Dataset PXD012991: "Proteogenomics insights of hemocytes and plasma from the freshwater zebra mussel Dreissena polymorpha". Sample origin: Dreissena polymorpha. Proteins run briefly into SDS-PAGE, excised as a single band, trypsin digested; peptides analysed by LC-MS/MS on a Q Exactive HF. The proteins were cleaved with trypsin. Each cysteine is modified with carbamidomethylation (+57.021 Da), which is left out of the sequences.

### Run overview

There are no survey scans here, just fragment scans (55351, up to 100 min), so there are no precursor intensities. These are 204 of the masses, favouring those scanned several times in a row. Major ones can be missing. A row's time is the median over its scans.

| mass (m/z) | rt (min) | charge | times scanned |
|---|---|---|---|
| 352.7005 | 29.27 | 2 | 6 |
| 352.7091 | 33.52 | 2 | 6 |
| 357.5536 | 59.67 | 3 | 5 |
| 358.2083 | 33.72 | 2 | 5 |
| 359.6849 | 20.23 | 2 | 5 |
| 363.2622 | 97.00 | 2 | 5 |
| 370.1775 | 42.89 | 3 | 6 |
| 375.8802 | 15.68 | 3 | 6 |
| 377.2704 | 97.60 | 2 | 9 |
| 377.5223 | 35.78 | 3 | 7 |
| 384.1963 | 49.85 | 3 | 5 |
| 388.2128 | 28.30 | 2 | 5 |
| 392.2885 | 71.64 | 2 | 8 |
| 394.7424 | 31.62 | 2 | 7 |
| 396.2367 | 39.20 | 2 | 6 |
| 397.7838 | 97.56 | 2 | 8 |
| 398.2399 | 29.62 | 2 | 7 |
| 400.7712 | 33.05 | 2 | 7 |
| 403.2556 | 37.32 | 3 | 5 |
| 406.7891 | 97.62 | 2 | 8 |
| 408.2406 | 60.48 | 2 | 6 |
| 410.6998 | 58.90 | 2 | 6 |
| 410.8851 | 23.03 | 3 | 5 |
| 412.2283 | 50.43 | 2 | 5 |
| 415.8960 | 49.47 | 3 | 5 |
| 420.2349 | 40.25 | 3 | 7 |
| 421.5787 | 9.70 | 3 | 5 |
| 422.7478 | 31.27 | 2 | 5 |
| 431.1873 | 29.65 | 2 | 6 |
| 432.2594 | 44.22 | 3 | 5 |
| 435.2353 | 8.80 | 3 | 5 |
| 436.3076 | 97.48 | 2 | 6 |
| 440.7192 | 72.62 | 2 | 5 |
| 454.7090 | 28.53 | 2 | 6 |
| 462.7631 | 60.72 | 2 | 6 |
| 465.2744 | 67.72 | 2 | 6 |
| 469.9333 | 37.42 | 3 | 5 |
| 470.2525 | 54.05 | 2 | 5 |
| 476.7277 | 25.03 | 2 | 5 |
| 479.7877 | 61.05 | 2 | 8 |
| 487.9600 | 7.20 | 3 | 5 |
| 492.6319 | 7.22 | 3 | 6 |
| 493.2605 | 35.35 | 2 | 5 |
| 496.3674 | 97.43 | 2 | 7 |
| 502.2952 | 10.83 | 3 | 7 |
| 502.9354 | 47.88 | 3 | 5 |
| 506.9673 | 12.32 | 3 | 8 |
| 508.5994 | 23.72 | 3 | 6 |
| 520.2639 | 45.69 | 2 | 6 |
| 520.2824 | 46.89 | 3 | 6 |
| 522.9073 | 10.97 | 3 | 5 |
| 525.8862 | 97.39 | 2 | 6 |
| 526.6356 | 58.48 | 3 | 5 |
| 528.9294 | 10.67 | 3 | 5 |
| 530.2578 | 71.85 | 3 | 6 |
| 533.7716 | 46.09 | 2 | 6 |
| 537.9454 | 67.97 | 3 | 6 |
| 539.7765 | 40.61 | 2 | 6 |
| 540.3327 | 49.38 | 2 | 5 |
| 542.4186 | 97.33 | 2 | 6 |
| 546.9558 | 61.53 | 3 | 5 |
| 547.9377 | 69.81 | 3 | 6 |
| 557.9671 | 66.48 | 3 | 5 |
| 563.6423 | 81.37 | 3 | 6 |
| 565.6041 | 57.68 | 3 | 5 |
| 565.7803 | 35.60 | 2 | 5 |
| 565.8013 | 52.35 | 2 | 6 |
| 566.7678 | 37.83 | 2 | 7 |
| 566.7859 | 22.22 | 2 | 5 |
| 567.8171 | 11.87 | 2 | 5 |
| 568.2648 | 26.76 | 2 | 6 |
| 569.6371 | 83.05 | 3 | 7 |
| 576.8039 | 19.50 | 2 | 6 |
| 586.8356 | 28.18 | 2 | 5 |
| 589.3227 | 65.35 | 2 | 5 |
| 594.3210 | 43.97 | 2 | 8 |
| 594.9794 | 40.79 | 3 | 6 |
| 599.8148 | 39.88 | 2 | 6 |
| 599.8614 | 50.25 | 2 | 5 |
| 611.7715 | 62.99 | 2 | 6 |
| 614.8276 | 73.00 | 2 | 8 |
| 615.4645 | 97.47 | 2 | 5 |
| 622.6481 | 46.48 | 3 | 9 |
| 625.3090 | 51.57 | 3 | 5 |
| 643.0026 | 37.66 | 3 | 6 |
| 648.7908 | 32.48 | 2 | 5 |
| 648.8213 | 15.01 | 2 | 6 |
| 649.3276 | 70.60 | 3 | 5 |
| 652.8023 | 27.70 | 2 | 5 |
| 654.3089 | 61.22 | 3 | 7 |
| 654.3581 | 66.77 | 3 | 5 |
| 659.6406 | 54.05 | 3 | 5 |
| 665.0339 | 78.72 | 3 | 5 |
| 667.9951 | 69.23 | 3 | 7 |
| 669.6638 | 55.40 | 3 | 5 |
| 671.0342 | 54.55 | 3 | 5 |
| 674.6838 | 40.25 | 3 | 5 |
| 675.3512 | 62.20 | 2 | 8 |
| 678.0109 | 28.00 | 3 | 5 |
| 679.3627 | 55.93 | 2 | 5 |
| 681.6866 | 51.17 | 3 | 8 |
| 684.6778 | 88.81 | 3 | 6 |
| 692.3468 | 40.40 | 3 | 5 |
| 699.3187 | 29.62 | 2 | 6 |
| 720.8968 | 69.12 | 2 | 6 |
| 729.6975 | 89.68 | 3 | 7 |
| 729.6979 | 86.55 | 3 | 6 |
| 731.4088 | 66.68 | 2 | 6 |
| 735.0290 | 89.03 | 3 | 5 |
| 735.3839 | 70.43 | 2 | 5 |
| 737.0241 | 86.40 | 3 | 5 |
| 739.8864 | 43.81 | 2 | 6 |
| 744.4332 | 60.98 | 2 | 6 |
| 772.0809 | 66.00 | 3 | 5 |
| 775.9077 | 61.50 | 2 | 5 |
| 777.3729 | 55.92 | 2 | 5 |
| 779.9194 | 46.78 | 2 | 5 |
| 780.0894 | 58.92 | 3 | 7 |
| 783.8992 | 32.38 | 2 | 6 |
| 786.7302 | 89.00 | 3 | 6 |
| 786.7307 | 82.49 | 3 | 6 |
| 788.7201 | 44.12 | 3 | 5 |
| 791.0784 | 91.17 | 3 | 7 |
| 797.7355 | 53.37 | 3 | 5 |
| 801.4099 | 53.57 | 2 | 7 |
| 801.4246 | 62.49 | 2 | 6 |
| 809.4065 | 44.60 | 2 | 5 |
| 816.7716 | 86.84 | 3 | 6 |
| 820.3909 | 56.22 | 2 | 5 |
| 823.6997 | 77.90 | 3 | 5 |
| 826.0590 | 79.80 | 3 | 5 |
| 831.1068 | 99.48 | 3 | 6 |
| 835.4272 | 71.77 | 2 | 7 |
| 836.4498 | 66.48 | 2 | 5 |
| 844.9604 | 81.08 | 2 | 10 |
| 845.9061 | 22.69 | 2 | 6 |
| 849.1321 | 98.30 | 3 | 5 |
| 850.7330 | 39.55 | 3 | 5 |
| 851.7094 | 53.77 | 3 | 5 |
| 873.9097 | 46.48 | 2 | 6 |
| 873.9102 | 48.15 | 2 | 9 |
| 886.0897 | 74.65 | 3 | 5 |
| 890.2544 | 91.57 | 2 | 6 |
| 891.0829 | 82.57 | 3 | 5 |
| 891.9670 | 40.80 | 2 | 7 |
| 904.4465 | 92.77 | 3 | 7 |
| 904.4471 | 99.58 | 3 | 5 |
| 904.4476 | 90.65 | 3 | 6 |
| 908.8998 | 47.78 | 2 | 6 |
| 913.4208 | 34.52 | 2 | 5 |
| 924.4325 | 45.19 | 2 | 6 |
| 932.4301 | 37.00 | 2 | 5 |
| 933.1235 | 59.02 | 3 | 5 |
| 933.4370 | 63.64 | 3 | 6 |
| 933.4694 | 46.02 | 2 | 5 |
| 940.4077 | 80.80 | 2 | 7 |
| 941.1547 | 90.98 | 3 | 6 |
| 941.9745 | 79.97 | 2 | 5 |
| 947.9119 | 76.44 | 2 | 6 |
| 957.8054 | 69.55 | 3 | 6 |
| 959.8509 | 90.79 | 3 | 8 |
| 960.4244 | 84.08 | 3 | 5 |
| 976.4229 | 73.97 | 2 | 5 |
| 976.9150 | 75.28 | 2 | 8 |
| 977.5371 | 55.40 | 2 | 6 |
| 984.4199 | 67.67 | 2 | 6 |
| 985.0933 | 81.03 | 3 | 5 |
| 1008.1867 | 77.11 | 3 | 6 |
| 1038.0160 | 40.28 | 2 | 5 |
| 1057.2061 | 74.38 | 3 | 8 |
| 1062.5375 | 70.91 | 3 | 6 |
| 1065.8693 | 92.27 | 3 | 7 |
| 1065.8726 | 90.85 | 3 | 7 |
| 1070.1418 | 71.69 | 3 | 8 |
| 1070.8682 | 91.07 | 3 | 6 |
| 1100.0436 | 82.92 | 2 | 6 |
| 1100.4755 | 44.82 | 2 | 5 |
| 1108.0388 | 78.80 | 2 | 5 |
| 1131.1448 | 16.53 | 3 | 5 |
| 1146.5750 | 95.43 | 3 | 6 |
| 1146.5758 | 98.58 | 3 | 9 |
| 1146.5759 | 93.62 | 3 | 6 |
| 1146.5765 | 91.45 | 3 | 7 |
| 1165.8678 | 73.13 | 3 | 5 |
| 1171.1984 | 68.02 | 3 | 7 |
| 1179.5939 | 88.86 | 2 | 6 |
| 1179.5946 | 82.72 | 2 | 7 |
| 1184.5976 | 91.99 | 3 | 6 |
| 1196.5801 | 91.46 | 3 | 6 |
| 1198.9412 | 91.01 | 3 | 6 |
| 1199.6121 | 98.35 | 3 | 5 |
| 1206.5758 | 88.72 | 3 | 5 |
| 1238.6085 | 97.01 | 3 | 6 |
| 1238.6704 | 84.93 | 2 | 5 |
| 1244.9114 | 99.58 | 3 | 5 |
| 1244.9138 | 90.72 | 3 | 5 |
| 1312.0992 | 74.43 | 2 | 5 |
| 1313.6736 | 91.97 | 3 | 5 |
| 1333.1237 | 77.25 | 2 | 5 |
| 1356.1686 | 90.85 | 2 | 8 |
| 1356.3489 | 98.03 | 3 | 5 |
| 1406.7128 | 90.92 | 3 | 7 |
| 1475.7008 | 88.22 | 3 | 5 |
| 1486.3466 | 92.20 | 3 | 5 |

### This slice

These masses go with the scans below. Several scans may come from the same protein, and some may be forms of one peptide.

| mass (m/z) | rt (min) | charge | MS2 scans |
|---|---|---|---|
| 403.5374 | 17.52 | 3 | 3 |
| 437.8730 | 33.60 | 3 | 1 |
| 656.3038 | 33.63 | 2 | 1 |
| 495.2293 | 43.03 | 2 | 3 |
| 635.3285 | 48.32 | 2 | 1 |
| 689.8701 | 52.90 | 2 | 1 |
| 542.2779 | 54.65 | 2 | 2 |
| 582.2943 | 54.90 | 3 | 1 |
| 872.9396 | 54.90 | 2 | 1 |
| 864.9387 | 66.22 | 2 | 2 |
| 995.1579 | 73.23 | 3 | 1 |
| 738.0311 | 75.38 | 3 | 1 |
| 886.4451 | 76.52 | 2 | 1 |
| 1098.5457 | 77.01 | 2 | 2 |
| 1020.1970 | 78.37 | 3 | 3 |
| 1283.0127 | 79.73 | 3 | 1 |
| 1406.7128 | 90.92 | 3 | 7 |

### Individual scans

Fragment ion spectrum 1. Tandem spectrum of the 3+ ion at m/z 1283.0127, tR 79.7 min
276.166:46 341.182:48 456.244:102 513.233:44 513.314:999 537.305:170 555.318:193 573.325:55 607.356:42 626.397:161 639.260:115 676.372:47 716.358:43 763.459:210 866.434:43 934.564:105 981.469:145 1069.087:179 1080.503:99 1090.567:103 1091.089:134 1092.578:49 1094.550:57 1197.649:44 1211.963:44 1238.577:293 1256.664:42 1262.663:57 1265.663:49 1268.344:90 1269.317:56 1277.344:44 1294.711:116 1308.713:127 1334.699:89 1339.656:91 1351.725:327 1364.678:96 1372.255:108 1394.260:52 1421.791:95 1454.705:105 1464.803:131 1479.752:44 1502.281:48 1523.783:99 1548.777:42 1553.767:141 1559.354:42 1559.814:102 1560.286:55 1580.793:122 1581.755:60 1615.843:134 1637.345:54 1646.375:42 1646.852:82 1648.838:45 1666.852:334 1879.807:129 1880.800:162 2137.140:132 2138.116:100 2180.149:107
Top hit: TLTGTVIDSGDGVTHVIPVAE[+43.9898]GYVIGSCIKHIPIAGR - very weak
From: Actin-related protein 3 (DPMN_061012, A0A9D4C722), if the peptide is right
Peak annotations: 513.314 is y(5), 626.397 is y(6), 763.459 is y(7), 1308.713 is y(12), 1421.791 is y(13), 1091.089 is y(20)(2+), 1265.663 is y(23)(2+), 1394.260 is y(26)(2+), 1523.783 is y(29)(2+), 573.325 is b(6), 1454.705 is b(15), 1553.767 is b(16), 1666.852 is b(17), 1256.664 is y(23)-18(2+), 456.244 is b(5)-18, 555.318 is b(6)-18, 1648.838 is b(17)-18, 1277.344 is p-17(3+)

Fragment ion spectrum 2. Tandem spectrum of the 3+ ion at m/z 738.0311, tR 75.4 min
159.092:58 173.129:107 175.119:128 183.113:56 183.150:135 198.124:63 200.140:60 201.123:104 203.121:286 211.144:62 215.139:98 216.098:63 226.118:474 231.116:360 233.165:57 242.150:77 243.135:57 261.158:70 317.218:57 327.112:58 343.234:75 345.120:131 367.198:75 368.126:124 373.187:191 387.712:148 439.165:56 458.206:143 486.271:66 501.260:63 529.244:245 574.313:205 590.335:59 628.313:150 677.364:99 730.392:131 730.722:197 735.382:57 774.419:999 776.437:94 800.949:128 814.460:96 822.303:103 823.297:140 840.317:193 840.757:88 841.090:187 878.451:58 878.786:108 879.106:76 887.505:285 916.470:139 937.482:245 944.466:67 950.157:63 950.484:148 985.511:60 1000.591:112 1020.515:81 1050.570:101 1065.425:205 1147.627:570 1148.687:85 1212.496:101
Top hit: M[+15.9949]GYAGNTEPQFIIPSCIAVK - very strong
From: Actin-related protein 3 (DPMN_061012, A0A9D4C722)
Peak annotations: 317.218 is y(3), 590.335 is y(5), 677.364 is y(6), 774.419 is y(7), 387.712 is y(7)(2+), 887.505 is y(8), 1000.591 is y(9), 368.126 is b(3), 439.165 is b(4), 840.317 is b(8), 1065.425 is b(10), 1212.496 is b(11), 878.451 is y(16)-18(2+), 822.303 is b(8)-18, 823.297 is b(8)-17, 327.112 is internal-PSC-18, 345.120 is internal-PSC, 373.187 is internal-PQF, 458.206 is internal-IPSC, 486.271 is internal-PQFI, 529.244 is internal-PSCIA, 628.313 is internal-PSCIAV

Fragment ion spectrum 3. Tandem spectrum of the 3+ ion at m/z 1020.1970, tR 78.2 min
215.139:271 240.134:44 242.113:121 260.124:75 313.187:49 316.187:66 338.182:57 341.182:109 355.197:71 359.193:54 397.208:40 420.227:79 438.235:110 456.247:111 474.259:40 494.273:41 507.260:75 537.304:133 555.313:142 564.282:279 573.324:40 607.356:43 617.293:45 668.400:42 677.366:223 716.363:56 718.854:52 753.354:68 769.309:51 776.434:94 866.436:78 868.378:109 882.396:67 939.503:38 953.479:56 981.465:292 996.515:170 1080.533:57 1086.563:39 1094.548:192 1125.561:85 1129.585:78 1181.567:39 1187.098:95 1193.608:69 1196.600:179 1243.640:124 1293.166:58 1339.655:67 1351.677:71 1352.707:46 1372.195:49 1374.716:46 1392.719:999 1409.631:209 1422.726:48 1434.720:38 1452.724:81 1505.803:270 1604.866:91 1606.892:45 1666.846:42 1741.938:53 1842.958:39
Top hit: TLTGTVIDSGDGVTHVIPVAEGYVIGSCIK - very strong
From: Actin-related protein 3 (DPMN_061012, A0A9D4C722)
Peak annotations: 420.227 is y(3), 507.260 is y(4), 564.282 is y(5), 677.366 is y(6), 776.434 is y(7), 939.503 is y(8), 996.515 is y(9), 1125.561 is y(10), 1196.600 is y(11), 1392.719 is y(13), 1505.803 is y(14), 1604.866 is y(15), 1741.938 is y(16), 1129.585 is y(22)(2+), 1187.098 is y(23)(2+), 1243.640 is y(24)(2+), 1293.166 is y(25)(2+), 1372.195 is y(27)(2+), 1422.726 is y(28)(2+), 215.139 is b(2), 316.187 is b(3), 474.259 is b(5), 573.324 is b(6), 1374.716 is y(13)-18, 355.197 is b(4)-18, 456.247 is b(5)-18, 555.313 is b(6)-18, 668.400 is b(7)-18, 718.854 is b(15)-18(2+), 242.113 is internal-TGT-18, 260.124 is internal-TGT, 338.182 is internal-VTH, 359.193 is internal-TGTV, 397.208 is internal-PVAE, 617.293 is internal-PVAEGY

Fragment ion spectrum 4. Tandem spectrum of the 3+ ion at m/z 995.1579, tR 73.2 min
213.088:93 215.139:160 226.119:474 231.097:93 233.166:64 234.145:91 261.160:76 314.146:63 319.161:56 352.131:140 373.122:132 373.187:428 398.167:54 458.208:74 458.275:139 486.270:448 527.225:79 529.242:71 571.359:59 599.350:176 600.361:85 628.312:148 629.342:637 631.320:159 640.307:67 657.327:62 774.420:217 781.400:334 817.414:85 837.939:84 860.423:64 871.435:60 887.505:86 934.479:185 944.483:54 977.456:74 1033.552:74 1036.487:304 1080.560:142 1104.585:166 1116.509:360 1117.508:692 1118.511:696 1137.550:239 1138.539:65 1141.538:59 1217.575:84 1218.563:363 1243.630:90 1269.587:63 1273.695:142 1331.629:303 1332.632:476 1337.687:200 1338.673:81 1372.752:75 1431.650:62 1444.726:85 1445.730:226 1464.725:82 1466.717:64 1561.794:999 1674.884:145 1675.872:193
Top hit: MGYAGNTEPQFIIPSCIAVKETASVGDK - strong
From: Actin-related protein 3 (DPMN_061012, A0A9D4C722)
Peak annotations: 319.161 is y(3), 934.479 is y(9), 1033.552 is y(10), 1104.585 is y(11), 1464.725 is y(14), 1561.794 is y(15), 781.400 is y(15)(2+), 1674.884 is y(16), 837.939 is y(16)(2+), 1080.560 is y(20)(2+), 352.131 is b(3), 1243.630 is y(23)-18(2+), 373.187 is internal-PQF, 458.208 is internal-IPSC, 486.270 is internal-PQFI, 529.242 is internal-PSCIA, 599.350 is internal-PQFII, 628.312 is internal-PSCIAV

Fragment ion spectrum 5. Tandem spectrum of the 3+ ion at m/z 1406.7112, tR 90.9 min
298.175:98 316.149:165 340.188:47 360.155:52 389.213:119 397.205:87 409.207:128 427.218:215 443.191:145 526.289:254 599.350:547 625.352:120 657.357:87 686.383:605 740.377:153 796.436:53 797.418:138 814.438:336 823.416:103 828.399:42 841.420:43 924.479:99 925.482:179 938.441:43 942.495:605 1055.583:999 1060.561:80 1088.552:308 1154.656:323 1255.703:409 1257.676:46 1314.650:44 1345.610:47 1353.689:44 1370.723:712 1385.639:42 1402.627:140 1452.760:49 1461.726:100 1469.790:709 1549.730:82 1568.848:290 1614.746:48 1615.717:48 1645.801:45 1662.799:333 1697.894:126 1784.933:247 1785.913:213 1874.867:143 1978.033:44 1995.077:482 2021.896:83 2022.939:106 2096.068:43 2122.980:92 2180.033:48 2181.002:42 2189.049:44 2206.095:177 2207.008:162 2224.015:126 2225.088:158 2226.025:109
Top hit: FLGPEIFFHPEFSNPDFTTPISEVVDTVIQQSPIDVR - very strong
From: Actin-related protein 3 (DPMN_061012, A0A9D4C722)
Peak annotations: 389.213 is y(3), 599.350 is y(5), 686.383 is y(6), 814.438 is y(7), 942.495 is y(8), 1055.583 is y(9), 1154.656 is y(10), 1255.703 is y(11), 1370.723 is y(12), 1469.790 is y(13), 1568.848 is y(14), 1697.894 is y(15), 1784.933 is y(16), 1995.077 is y(18), 657.357 is b(6), 1088.552 is b(9), 1314.650 is b(11), 1461.726 is b(12), 1662.799 is b(14), 1874.867 is b(16), 2122.980 is b(18), 2224.015 is b(19), 796.436 is y(7)-18, 797.418 is y(7)-17, 924.479 is y(8)-18, 925.482 is y(8)-17, 1353.689 is y(12)-17, 1978.033 is y(18)-17, 2207.008 is b(19)-17, 1060.561 is a(9), 298.175 is internal-PIS, 316.149 is internal-SEV, 340.188 is internal-PEI, 360.155 is internal-PDF, 397.205 is internal-LGPE, 427.218 is internal-PISE, 526.289 is internal-PISEV, 625.352 is internal-PISEVV

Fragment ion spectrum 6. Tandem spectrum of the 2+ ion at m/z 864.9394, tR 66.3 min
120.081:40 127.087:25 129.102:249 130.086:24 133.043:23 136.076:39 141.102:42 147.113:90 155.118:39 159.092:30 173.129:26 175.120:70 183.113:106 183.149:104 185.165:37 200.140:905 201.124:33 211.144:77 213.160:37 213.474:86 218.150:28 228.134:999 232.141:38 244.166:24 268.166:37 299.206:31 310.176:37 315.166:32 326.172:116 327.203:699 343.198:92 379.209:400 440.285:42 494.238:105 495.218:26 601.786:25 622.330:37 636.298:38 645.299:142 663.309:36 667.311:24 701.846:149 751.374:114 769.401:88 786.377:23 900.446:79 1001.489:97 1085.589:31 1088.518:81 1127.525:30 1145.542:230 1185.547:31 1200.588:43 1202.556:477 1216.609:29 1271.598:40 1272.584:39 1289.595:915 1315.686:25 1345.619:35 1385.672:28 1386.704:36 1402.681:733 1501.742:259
Top hit: NIVLSGGSTMFKDFGR - very strong
From: Actin-related protein 3 (DPMN_061012, A0A9D4C722)
Peak annotations: 175.120 is y(1), 232.141 is y(2), 379.209 is y(3), 494.238 is y(4), 622.330 is y(5), 769.401 is y(6), 900.446 is y(7), 1001.489 is y(8), 1088.518 is y(9), 1145.542 is y(10), 1202.556 is y(11), 601.786 is y(11)(2+), 1289.595 is y(12), 645.299 is y(12)(2+), 1402.681 is y(13), 701.846 is y(13)(2+), 1501.742 is y(14), 751.374 is y(14)(2+), 228.134 is b(2), 327.203 is b(3), 440.285 is b(4), 1127.525 is y(10)-18, 1185.547 is y(11)-17, 1271.598 is y(12)-18, 636.298 is y(12)-18(2+), 310.176 is b(3)-17, 200.140 is a(2), 299.206 is a(3), 173.129 is internal-LS-28, 183.113 is internal-LS-18, 185.165 is internal-IV-28, 201.124 is internal-LS, 213.160 is internal-IV, 315.166 is internal-LSGG, 120.081 is imm(F)

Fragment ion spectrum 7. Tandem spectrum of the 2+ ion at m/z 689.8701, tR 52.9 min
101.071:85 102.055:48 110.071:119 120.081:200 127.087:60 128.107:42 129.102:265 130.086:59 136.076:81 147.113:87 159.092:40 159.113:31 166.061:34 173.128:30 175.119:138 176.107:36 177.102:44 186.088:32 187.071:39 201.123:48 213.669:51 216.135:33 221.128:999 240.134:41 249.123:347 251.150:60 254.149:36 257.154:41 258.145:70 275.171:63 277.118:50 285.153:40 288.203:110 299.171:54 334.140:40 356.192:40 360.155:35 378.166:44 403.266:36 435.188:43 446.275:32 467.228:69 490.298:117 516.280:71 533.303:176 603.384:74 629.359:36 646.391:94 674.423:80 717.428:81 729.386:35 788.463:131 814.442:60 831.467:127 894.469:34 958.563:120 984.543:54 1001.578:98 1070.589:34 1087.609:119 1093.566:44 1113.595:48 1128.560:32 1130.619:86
Top hit: TFEGLNAISK[+43.0058]QK - strong
From: Actin-related protein 3 (DPMN_061012, A0A9D4C722)
Peak annotations: 147.113 is y(1), 275.171 is y(2), 446.275 is y(3), 533.303 is y(4), 646.391 is y(5), 717.428 is y(6), 831.467 is y(7), 1001.578 is y(9), 1130.619 is y(10), 249.123 is b(2), 378.166 is b(3), 435.188 is b(4), 129.102 is y(1)-18, 130.086 is y(1)-17, 258.145 is y(2)-17, 516.280 is y(4)-17, 629.359 is y(5)-17, 814.442 is y(7)-17, 984.543 is y(9)-17, 1113.595 is y(10)-17, 360.155 is b(3)-18, 221.128 is a(2), 173.128 is internal-IS-28, 186.088 is internal-NA, 187.071 is internal-EG, 201.123 is internal-IS, 277.118 is internal-FE, 299.171 is internal-LNA, 334.140 is internal-FEG, 356.192 is internal-GLNA, 101.071 is imm(Q), 102.055 is imm(E), 120.081 is imm(F)

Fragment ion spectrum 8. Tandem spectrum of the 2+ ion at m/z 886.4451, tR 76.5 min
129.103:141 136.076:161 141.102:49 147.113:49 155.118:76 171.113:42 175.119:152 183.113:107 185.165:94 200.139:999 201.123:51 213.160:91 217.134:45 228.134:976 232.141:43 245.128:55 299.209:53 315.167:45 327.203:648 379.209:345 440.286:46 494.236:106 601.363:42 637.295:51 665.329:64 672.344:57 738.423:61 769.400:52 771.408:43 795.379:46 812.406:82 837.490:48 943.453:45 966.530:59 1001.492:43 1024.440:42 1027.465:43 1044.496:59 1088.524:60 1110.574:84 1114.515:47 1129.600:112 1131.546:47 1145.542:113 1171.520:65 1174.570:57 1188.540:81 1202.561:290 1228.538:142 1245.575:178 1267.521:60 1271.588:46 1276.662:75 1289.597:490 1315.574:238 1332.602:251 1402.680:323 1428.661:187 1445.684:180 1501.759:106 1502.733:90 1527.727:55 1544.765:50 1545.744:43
Against scan 6, this peptide measures about 43.01 Da heavier. The peaks in common include that scan's b(2), b(3), b(4), y(1), y(2), y(3) and y(4). Moved by the same mass: scan 6's y(6) to 812.406, y(7) to 943.453, y(8) to 1044.496, y(10) to 1188.540, y(11) to 1245.575.
Top hit: NIVLSGGSTMFK[+43.0058]DFGR - strong
From: Actin-related protein 3 (DPMN_061012, A0A9D4C722)
Peak annotations: 175.119 is y(1), 232.141 is y(2), 379.209 is y(3), 494.236 is y(4), 812.406 is y(6), 943.453 is y(7), 1044.496 is y(8), 1188.540 is y(10), 1245.575 is y(11), 1332.602 is y(12), 1445.684 is y(13), 1544.765 is y(14), 228.134 is b(2), 327.203 is b(3), 440.286 is b(4), 795.379 is y(6)-17, 1027.465 is y(8)-17, 1171.520 is y(10)-17, 1228.538 is y(11)-17, 1315.574 is y(12)-17, 1428.661 is y(13)-17, 1527.727 is y(14)-17, 200.139 is a(2), 299.209 is a(3), 183.113 is internal-LS-18, 185.165 is internal-IV-28, 201.123 is internal-LS, 213.160 is internal-IV, 315.167 is internal-LSGG

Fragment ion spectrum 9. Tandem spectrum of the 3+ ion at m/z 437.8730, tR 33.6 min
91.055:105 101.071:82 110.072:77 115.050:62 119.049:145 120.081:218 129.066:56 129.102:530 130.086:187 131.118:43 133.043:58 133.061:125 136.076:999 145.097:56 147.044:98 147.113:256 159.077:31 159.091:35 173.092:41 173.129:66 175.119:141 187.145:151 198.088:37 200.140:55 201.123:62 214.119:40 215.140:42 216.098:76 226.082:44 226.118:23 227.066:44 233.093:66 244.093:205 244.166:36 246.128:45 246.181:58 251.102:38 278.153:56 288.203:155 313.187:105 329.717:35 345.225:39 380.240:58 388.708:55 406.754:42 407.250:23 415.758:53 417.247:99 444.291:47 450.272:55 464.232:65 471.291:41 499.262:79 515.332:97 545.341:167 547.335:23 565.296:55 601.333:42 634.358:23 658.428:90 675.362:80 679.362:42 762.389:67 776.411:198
Top hit: YDQEPSKWMK - very strong
From: Actin-related protein 3 (DPMN_061012, A0A9D4C722)
Peak annotations: 147.113 is y(1), 278.153 is y(2), 464.232 is y(3), 679.362 is y(5), 776.411 is y(6), 388.708 is y(6)(2+), 129.102 is y(1)-18, 130.086 is y(1)-17, 251.102 is a(2), 313.187 is internal-PSK, 499.262 is internal-PSKW, 101.071 is imm(Q), 136.076 is imm(Y), 159.091 is imm(W)
Likely co-fragmented peptide: LSCAVIGR (2+), giving 175.119 is y(1), 201.123 is b(2), 345.225 is y(3), 444.291 is y(4), 515.332 is y(5), 675.362 is y(6), 762.389 is y(7)

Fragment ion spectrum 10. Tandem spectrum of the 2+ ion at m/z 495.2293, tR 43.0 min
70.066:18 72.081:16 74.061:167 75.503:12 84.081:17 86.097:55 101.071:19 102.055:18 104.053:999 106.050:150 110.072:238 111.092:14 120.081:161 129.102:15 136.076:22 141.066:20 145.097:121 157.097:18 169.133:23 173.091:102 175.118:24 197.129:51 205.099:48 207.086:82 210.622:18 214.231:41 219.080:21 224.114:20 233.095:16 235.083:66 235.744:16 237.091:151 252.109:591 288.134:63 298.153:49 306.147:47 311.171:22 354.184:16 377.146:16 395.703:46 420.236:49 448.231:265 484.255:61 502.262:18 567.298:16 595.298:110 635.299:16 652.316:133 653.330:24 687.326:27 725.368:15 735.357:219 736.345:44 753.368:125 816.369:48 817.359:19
Top hit: HNPVFGTMS - very strong
From: Actin-related protein 3 (DPMN_061012, A0A9D4C722)
Peak annotations: 106.050 is y(1), 237.091 is y(2), 252.109 is b(2), 448.231 is b(4), 595.298 is b(5), 298.153 is b(5)(2+), 652.316 is b(6), 753.368 is b(7), 219.080 is y(2)-18, 377.146 is y(4)-18, 235.083 is b(2)-17, 635.299 is b(6)-17, 735.357 is b(7)-18, 736.345 is b(7)-17, 224.114 is a(2), 420.236 is a(4), 725.368 is a(7), 169.133 is internal-PV-28, 197.129 is internal-PV, 205.099 is internal-TM-28, 233.095 is internal-TM, 288.134 is internal-FGT-18, 306.147 is internal-FGT, 311.171 is internal-NPV, 502.262 is internal-PVFGT, 70.066 is imm(P), 72.081 is imm(V), 74.061 is imm(T), 104.053 is imm(M), 110.072 is imm(H), 120.081 is imm(F)

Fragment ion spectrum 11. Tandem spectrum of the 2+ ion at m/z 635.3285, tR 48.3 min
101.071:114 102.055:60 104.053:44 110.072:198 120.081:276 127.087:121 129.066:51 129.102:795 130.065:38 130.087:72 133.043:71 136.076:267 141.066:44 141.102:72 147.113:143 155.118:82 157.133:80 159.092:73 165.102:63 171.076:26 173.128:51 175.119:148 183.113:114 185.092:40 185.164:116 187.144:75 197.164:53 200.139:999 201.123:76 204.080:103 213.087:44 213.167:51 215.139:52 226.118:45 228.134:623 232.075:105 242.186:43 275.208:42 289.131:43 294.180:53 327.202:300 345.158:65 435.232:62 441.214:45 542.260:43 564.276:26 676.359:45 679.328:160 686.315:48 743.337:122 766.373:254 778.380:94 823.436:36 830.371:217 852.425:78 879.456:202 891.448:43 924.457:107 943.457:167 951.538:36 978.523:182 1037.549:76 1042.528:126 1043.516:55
Relative to scan 6, the neutral mass is about 459.22 Da lighter. The peaks in common include that scan's b(2) and b(3). Moved by the same mass: scan 6's y(7) to 441.214 (y(3) here), y(8) to 542.260 (y(4) here), y(10) to 686.315 (y(6) here), y(11) to 743.337 (y(7) here), y(12) to 830.371 (y(8) here).
Top hit: NIVLSGGSTM[+15.9949]FK - very strong
From: Actin-related protein 3 (DPMN_061012, A0A9D4C722)
Peak annotations: 147.113 is y(1), 294.180 is y(2), 441.214 is y(3), 542.260 is y(4), 686.315 is y(6), 743.337 is y(7), 830.371 is y(8), 943.457 is y(9), 1042.528 is y(10), 228.134 is b(2), 327.202 is b(3), 129.102 is y(1)-18, 130.087 is y(1)-17, 766.373 is y(8)-64, 879.456 is y(9)-64, 978.523 is y(10)-64, 200.139 is a(2), 173.128 is internal-LS-28, 183.113 is internal-LS-18, 201.123 is internal-LS, 104.053 is imm(M), 120.081 is imm(F)

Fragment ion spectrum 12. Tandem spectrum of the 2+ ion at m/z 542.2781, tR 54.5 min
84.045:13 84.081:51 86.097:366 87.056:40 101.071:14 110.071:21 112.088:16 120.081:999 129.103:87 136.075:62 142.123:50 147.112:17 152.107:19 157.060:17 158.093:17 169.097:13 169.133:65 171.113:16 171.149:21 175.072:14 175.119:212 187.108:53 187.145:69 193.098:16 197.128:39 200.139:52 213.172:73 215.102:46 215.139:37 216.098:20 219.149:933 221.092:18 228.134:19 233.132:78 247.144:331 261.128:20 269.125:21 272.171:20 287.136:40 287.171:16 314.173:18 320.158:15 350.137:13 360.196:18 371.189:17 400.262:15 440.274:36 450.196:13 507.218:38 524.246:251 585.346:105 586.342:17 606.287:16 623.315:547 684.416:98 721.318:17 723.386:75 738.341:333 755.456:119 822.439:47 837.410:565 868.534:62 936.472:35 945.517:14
Top hit: FVVDVGYER - very strong
From: Actin-related protein 3 (DPMN_061012, A0A9D4C722)
Peak annotations: 175.119 is y(1), 524.246 is y(4), 623.315 is y(5), 738.341 is y(6), 837.410 is y(7), 936.472 is y(8), 247.144 is b(2), 158.093 is y(1)-17, 287.136 is y(2)-17, 450.196 is y(3)-17, 507.218 is y(4)-17, 606.287 is y(5)-17, 721.318 is y(6)-17, 219.149 is a(2), 187.108 is internal-VD-28, 193.098 is internal-GY-28, 215.102 is internal-VD, 221.092 is internal-GY, 314.173 is internal-VVD, 320.158 is internal-VGY, 350.137 is internal-GYE, 84.045 is imm(E-18), 112.088 is imm(R-17), 120.081 is imm(F), 136.075 is imm(Y)
Likely co-fragmented peptide: LTNLGSGLLAVGQKPR (3+), giving 215.139 is b(2), 272.171 is y(2), 585.346 is y(5), 684.416 is y(6), 755.456 is y(7), 868.534 is y(8)

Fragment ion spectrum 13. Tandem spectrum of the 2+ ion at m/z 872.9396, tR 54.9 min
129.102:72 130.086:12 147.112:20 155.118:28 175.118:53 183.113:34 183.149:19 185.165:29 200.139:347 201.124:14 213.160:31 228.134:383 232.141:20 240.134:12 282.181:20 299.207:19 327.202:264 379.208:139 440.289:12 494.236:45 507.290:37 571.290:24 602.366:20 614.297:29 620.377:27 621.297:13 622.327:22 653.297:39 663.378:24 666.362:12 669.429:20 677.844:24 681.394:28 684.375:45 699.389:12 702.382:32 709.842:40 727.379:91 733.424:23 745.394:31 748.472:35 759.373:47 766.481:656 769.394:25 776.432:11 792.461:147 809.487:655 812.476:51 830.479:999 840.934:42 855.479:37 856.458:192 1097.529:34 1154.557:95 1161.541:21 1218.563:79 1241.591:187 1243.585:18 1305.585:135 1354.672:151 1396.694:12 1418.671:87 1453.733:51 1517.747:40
Against scan 6, the neutral mass is about 16.00 Da heavier. Shared peaks include that scan's b(3), b(4), y(1), y(2), y(3), y(4), y(5) and y(6). Moved by the same mass, divided by the ion's charge: that scan's y(10) to 1161.541, y(11) to 1218.563, y(12) to 1305.585, y(12)(2+) to 653.297, y(13) to 1418.671.
Top hit: NIVLSGGSTM[+15.9949]FKDFGR - very strong
From: Actin-related protein 3 (DPMN_061012, A0A9D4C722)
Peak annotations: 175.118 is y(1), 232.141 is y(2), 379.208 is y(3), 494.236 is y(4), 622.327 is y(5), 769.394 is y(6), 1161.541 is y(10), 1218.563 is y(11), 1305.585 is y(12), 653.297 is y(12)(2+), 1418.671 is y(13), 709.842 is y(13)(2+), 1517.747 is y(14), 759.373 is y(14)(2+), 228.134 is b(2), 327.202 is b(3), 440.289 is b(4), 1097.529 is y(10)-64, 1154.557 is y(11)-64, 1241.591 is y(12)-64, 621.297 is y(12)-64(2+), 1354.672 is y(13)-64, 677.844 is y(13)-64(2+), 1453.733 is y(14)-64, 727.379 is y(14)-64(2+), 200.139 is a(2), 299.207 is a(3), 840.934 is p-64(2+)

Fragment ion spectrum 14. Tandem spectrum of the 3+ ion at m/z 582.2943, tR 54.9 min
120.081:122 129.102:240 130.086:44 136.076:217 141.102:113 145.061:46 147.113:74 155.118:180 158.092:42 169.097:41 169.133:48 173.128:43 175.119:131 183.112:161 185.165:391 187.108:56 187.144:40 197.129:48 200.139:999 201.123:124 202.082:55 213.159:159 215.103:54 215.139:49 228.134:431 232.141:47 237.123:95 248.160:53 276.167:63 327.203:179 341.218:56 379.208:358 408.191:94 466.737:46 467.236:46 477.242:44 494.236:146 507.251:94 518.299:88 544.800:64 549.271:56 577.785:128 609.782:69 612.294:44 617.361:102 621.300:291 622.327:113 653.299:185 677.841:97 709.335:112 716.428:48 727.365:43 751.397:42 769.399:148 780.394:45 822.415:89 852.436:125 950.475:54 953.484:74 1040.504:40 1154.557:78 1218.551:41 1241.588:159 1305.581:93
The same neutral mass as scan 13, in a different charge state and at about the same time. The peaks in common include that scan's y(2), y(3), y(4), y(5), y(6), y(11), y(12) and y(12)(2+).
Top hit: NIVLSGGSTM[+15.9949]FKDFGR - very strong
From: Actin-related protein 3 (DPMN_061012, A0A9D4C722)
Peak annotations: 175.119 is y(1), 232.141 is y(2), 379.208 is y(3), 494.236 is y(4), 622.327 is y(5), 769.399 is y(6), 1218.551 is y(11), 609.782 is y(11)(2+), 1305.581 is y(12), 653.299 is y(12)(2+), 228.134 is b(2), 327.203 is b(3), 158.092 is y(1)-17, 852.436 is y(7)-64, 953.484 is y(8)-64, 1154.557 is y(11)-64, 577.785 is y(11)-64(2+), 1241.588 is y(12)-64, 621.300 is y(12)-64(2+), 200.139 is a(2), 145.061 is internal-SG, 173.128 is internal-LS-28, 183.112 is internal-LS-18, 185.165 is internal-IV-28, 201.123 is internal-LS, 202.082 is internal-SGG, 213.159 is internal-IV, 120.081 is imm(F)

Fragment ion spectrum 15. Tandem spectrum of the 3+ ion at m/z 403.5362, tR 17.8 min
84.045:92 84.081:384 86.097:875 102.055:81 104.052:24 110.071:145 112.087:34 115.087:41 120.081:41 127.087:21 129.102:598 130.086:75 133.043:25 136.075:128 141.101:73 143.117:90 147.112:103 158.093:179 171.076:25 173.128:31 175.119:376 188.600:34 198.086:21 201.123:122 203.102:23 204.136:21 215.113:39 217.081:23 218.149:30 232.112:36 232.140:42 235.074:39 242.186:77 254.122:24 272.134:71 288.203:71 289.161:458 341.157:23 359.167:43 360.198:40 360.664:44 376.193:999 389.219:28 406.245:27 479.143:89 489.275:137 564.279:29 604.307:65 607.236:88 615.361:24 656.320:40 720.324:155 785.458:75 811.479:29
Top hit: LKM[+15.9949]SEDLSGGR - very strong
From: Actin-related protein 3 (DPMN_061012, A0A9D4C722)
Peak annotations: 175.119 is y(1), 232.140 is y(2), 289.161 is y(3), 376.193 is y(4), 188.600 is y(4)(2+), 489.275 is y(5), 604.307 is y(6), 242.186 is b(2), 389.219 is b(3), 720.324 is b(6), 360.664 is b(6)(2+), 158.093 is y(1)-17, 215.113 is y(2)-17, 272.134 is y(3)-17, 359.167 is y(4)-17, 656.320 is b(6)-64, 173.128 is internal-LS-28, 201.123 is internal-LS, 217.081 is internal-SE, 235.074 is internal-M[+15.9949]S, 479.143 is internal-M[+15.9949]SED, 84.045 is imm(E-18), 84.081 is imm(K-17), 86.097 is imm(L/I), 102.055 is imm(E), 104.052 is imm(M), 112.087 is imm(R-17)

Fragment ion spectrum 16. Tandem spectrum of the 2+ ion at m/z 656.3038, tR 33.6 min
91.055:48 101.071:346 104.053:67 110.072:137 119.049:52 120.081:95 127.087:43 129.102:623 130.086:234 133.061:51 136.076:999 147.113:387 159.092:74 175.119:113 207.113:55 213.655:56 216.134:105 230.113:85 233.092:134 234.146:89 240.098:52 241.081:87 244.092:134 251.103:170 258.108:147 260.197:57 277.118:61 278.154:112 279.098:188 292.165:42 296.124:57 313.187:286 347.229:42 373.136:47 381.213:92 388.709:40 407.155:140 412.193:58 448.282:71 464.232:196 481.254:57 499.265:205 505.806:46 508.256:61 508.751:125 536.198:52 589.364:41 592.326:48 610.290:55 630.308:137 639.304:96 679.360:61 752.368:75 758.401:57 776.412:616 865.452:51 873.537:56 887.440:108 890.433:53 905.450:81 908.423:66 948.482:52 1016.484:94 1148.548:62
Same neutral mass as scan 9, at another charge and at about the same time. The peaks in common include scan 9's y(1), y(2), y(3), y(5), y(6) and y(6)(2+).
Top hit: YDQEPSKWMK - very strong
From: Actin-related protein 3 (DPMN_061012, A0A9D4C722)
Peak annotations: 147.113 is y(1), 278.154 is y(2), 464.232 is y(3), 592.326 is y(4), 679.360 is y(5), 776.412 is y(6), 388.709 is y(6)(2+), 905.450 is y(7), 1148.548 is y(9), 279.098 is b(2), 407.155 is b(3), 536.198 is b(4), 129.102 is y(1)-18, 130.086 is y(1)-17, 758.401 is y(6)-18, 887.440 is y(7)-18, 1016.484 is y(8)-17, 508.256 is y(8)-18(2+), 508.751 is y(8)-17(2+), 251.103 is a(2), 216.134 is internal-SK, 230.113 is internal-QE-28, 240.098 is internal-QE-18, 244.092 is internal-DQ, 258.108 is internal-QE, 313.187 is internal-PSK, 373.136 is internal-DQE, 499.265 is internal-PSKW, 630.308 is internal-PSKWM, 101.071 is imm(Q), 104.053 is imm(M), 136.076 is imm(Y), 159.092 is imm(W)

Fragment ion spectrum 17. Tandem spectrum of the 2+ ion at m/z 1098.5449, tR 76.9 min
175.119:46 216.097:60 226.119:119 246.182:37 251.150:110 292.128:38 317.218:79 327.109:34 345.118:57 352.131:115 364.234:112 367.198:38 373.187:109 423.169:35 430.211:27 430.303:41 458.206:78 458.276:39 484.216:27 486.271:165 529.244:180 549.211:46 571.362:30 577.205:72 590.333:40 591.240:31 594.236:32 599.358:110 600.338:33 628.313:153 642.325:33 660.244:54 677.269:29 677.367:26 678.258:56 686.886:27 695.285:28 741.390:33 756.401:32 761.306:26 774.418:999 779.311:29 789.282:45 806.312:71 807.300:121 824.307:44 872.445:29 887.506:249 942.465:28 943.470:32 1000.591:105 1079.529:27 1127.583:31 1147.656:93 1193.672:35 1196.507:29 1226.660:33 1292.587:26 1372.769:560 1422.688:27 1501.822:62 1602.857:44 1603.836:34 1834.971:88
Against scan 2, this peptide measures about 16.00 Da lighter. Shared peaks include that scan's y(3), y(5), y(6), y(7), y(8) and y(9). Moved by the same mass: scan 2's b(3) to 352.131, b(4) to 423.169, b(11) to 1196.507.
Top hit: MGYAGNTEPQFIIPSCIAVK - very strong
From: Actin-related protein 3 (DPMN_061012, A0A9D4C722)
Peak annotations: 246.182 is y(2), 317.218 is y(3), 430.303 is y(4), 590.333 is y(5), 677.367 is y(6), 774.418 is y(7), 887.506 is y(8), 1000.591 is y(9), 1147.656 is y(10), 1372.769 is y(12), 686.886 is y(12)(2+), 1501.822 is y(13), 1602.857 is y(14), 352.131 is b(3), 423.169 is b(4), 594.236 is b(6), 695.285 is b(7), 1196.507 is b(11), 1422.688 is b(13), 756.401 is y(7)-18, 577.205 is b(6)-17, 677.269 is b(7)-18, 678.258 is b(7)-17, 806.312 is b(8)-18, 807.300 is b(8)-17, 216.097 is internal-NT, 226.119 is internal-PQ, 292.128 is internal-GYA, 373.187 is internal-PQF, 458.206 is internal-IPSC, 486.271 is internal-PQFI, 529.244 is internal-PSCIA, 599.358 is internal-PQFII, 628.313 is internal-PSCIAV

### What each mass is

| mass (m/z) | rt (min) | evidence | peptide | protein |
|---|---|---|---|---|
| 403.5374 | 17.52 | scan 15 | LKM[+15.9949]SEDLSGGR | Actin-related protein 3 (A0A9D4C722) |
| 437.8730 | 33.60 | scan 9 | YDQEPSKWMK | Actin-related protein 3 (A0A9D4C722) |
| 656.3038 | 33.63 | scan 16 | YDQEPSKWMK | Actin-related protein 3 (A0A9D4C722) |
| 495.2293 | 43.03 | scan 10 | HNPVFGTMS | Actin-related protein 3 (A0A9D4C722) |
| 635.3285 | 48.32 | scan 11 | NIVLSGGSTM[+15.9949]FK | Actin-related protein 3 (A0A9D4C722) |
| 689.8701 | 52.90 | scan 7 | TFEGLNAISK[+43.0058]QK | Actin-related protein 3 (A0A9D4C722) |
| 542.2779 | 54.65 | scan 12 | FVVDVGYER | Actin-related protein 3 (A0A9D4C722) |
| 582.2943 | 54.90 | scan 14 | NIVLSGGSTM[+15.9949]FKDFGR | Actin-related protein 3 (A0A9D4C722) |
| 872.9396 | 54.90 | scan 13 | NIVLSGGSTM[+15.9949]FKDFGR | Actin-related protein 3 (A0A9D4C722) |
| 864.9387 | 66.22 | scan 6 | NIVLSGGSTMFKDFGR | Actin-related protein 3 (A0A9D4C722) |
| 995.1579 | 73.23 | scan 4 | MGYAGNTEPQFIIPSCIAVKETASVGDK | Actin-related protein 3 (A0A9D4C722) |
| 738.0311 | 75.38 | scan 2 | M[+15.9949]GYAGNTEPQFIIPSCIAVK | Actin-related protein 3 (A0A9D4C722) |
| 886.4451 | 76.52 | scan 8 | NIVLSGGSTMFK[+43.0058]DFGR | Actin-related protein 3 (A0A9D4C722) |
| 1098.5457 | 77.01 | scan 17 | MGYAGNTEPQFIIPSCIAVK | Actin-related protein 3 (A0A9D4C722) |
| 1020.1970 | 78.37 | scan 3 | TLTGTVIDSGDGVTHVIPVAEGYVIGSCIK | Actin-related protein 3 (A0A9D4C722) |
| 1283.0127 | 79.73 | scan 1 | TLTGTVIDSGDGVTHVIPVAE[+43.9898]GYVIGSCIKHIPIAGR (only a guess) | Actin-related protein 3 (A0A9D4C722), if the peptide is right |
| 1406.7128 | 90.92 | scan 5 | FLGPEIFFHPEFSNPDFTTPISEVVDTVIQQSPIDVR | Actin-related protein 3 (A0A9D4C722) |

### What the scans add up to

- Scans 2, 3, 4, 5, 6, 7, 8, 9, 10, 11, 12, 13, 14, 15, 16 and 17: 11 peptides of Actin-related protein 3 (DPMN_061012, A0A9D4C722). These scans cover residues 19-46, 162-191, 245-312, 318-333, 347-357 and 410-418 of its 418 residues. Scan 1 may belong here too.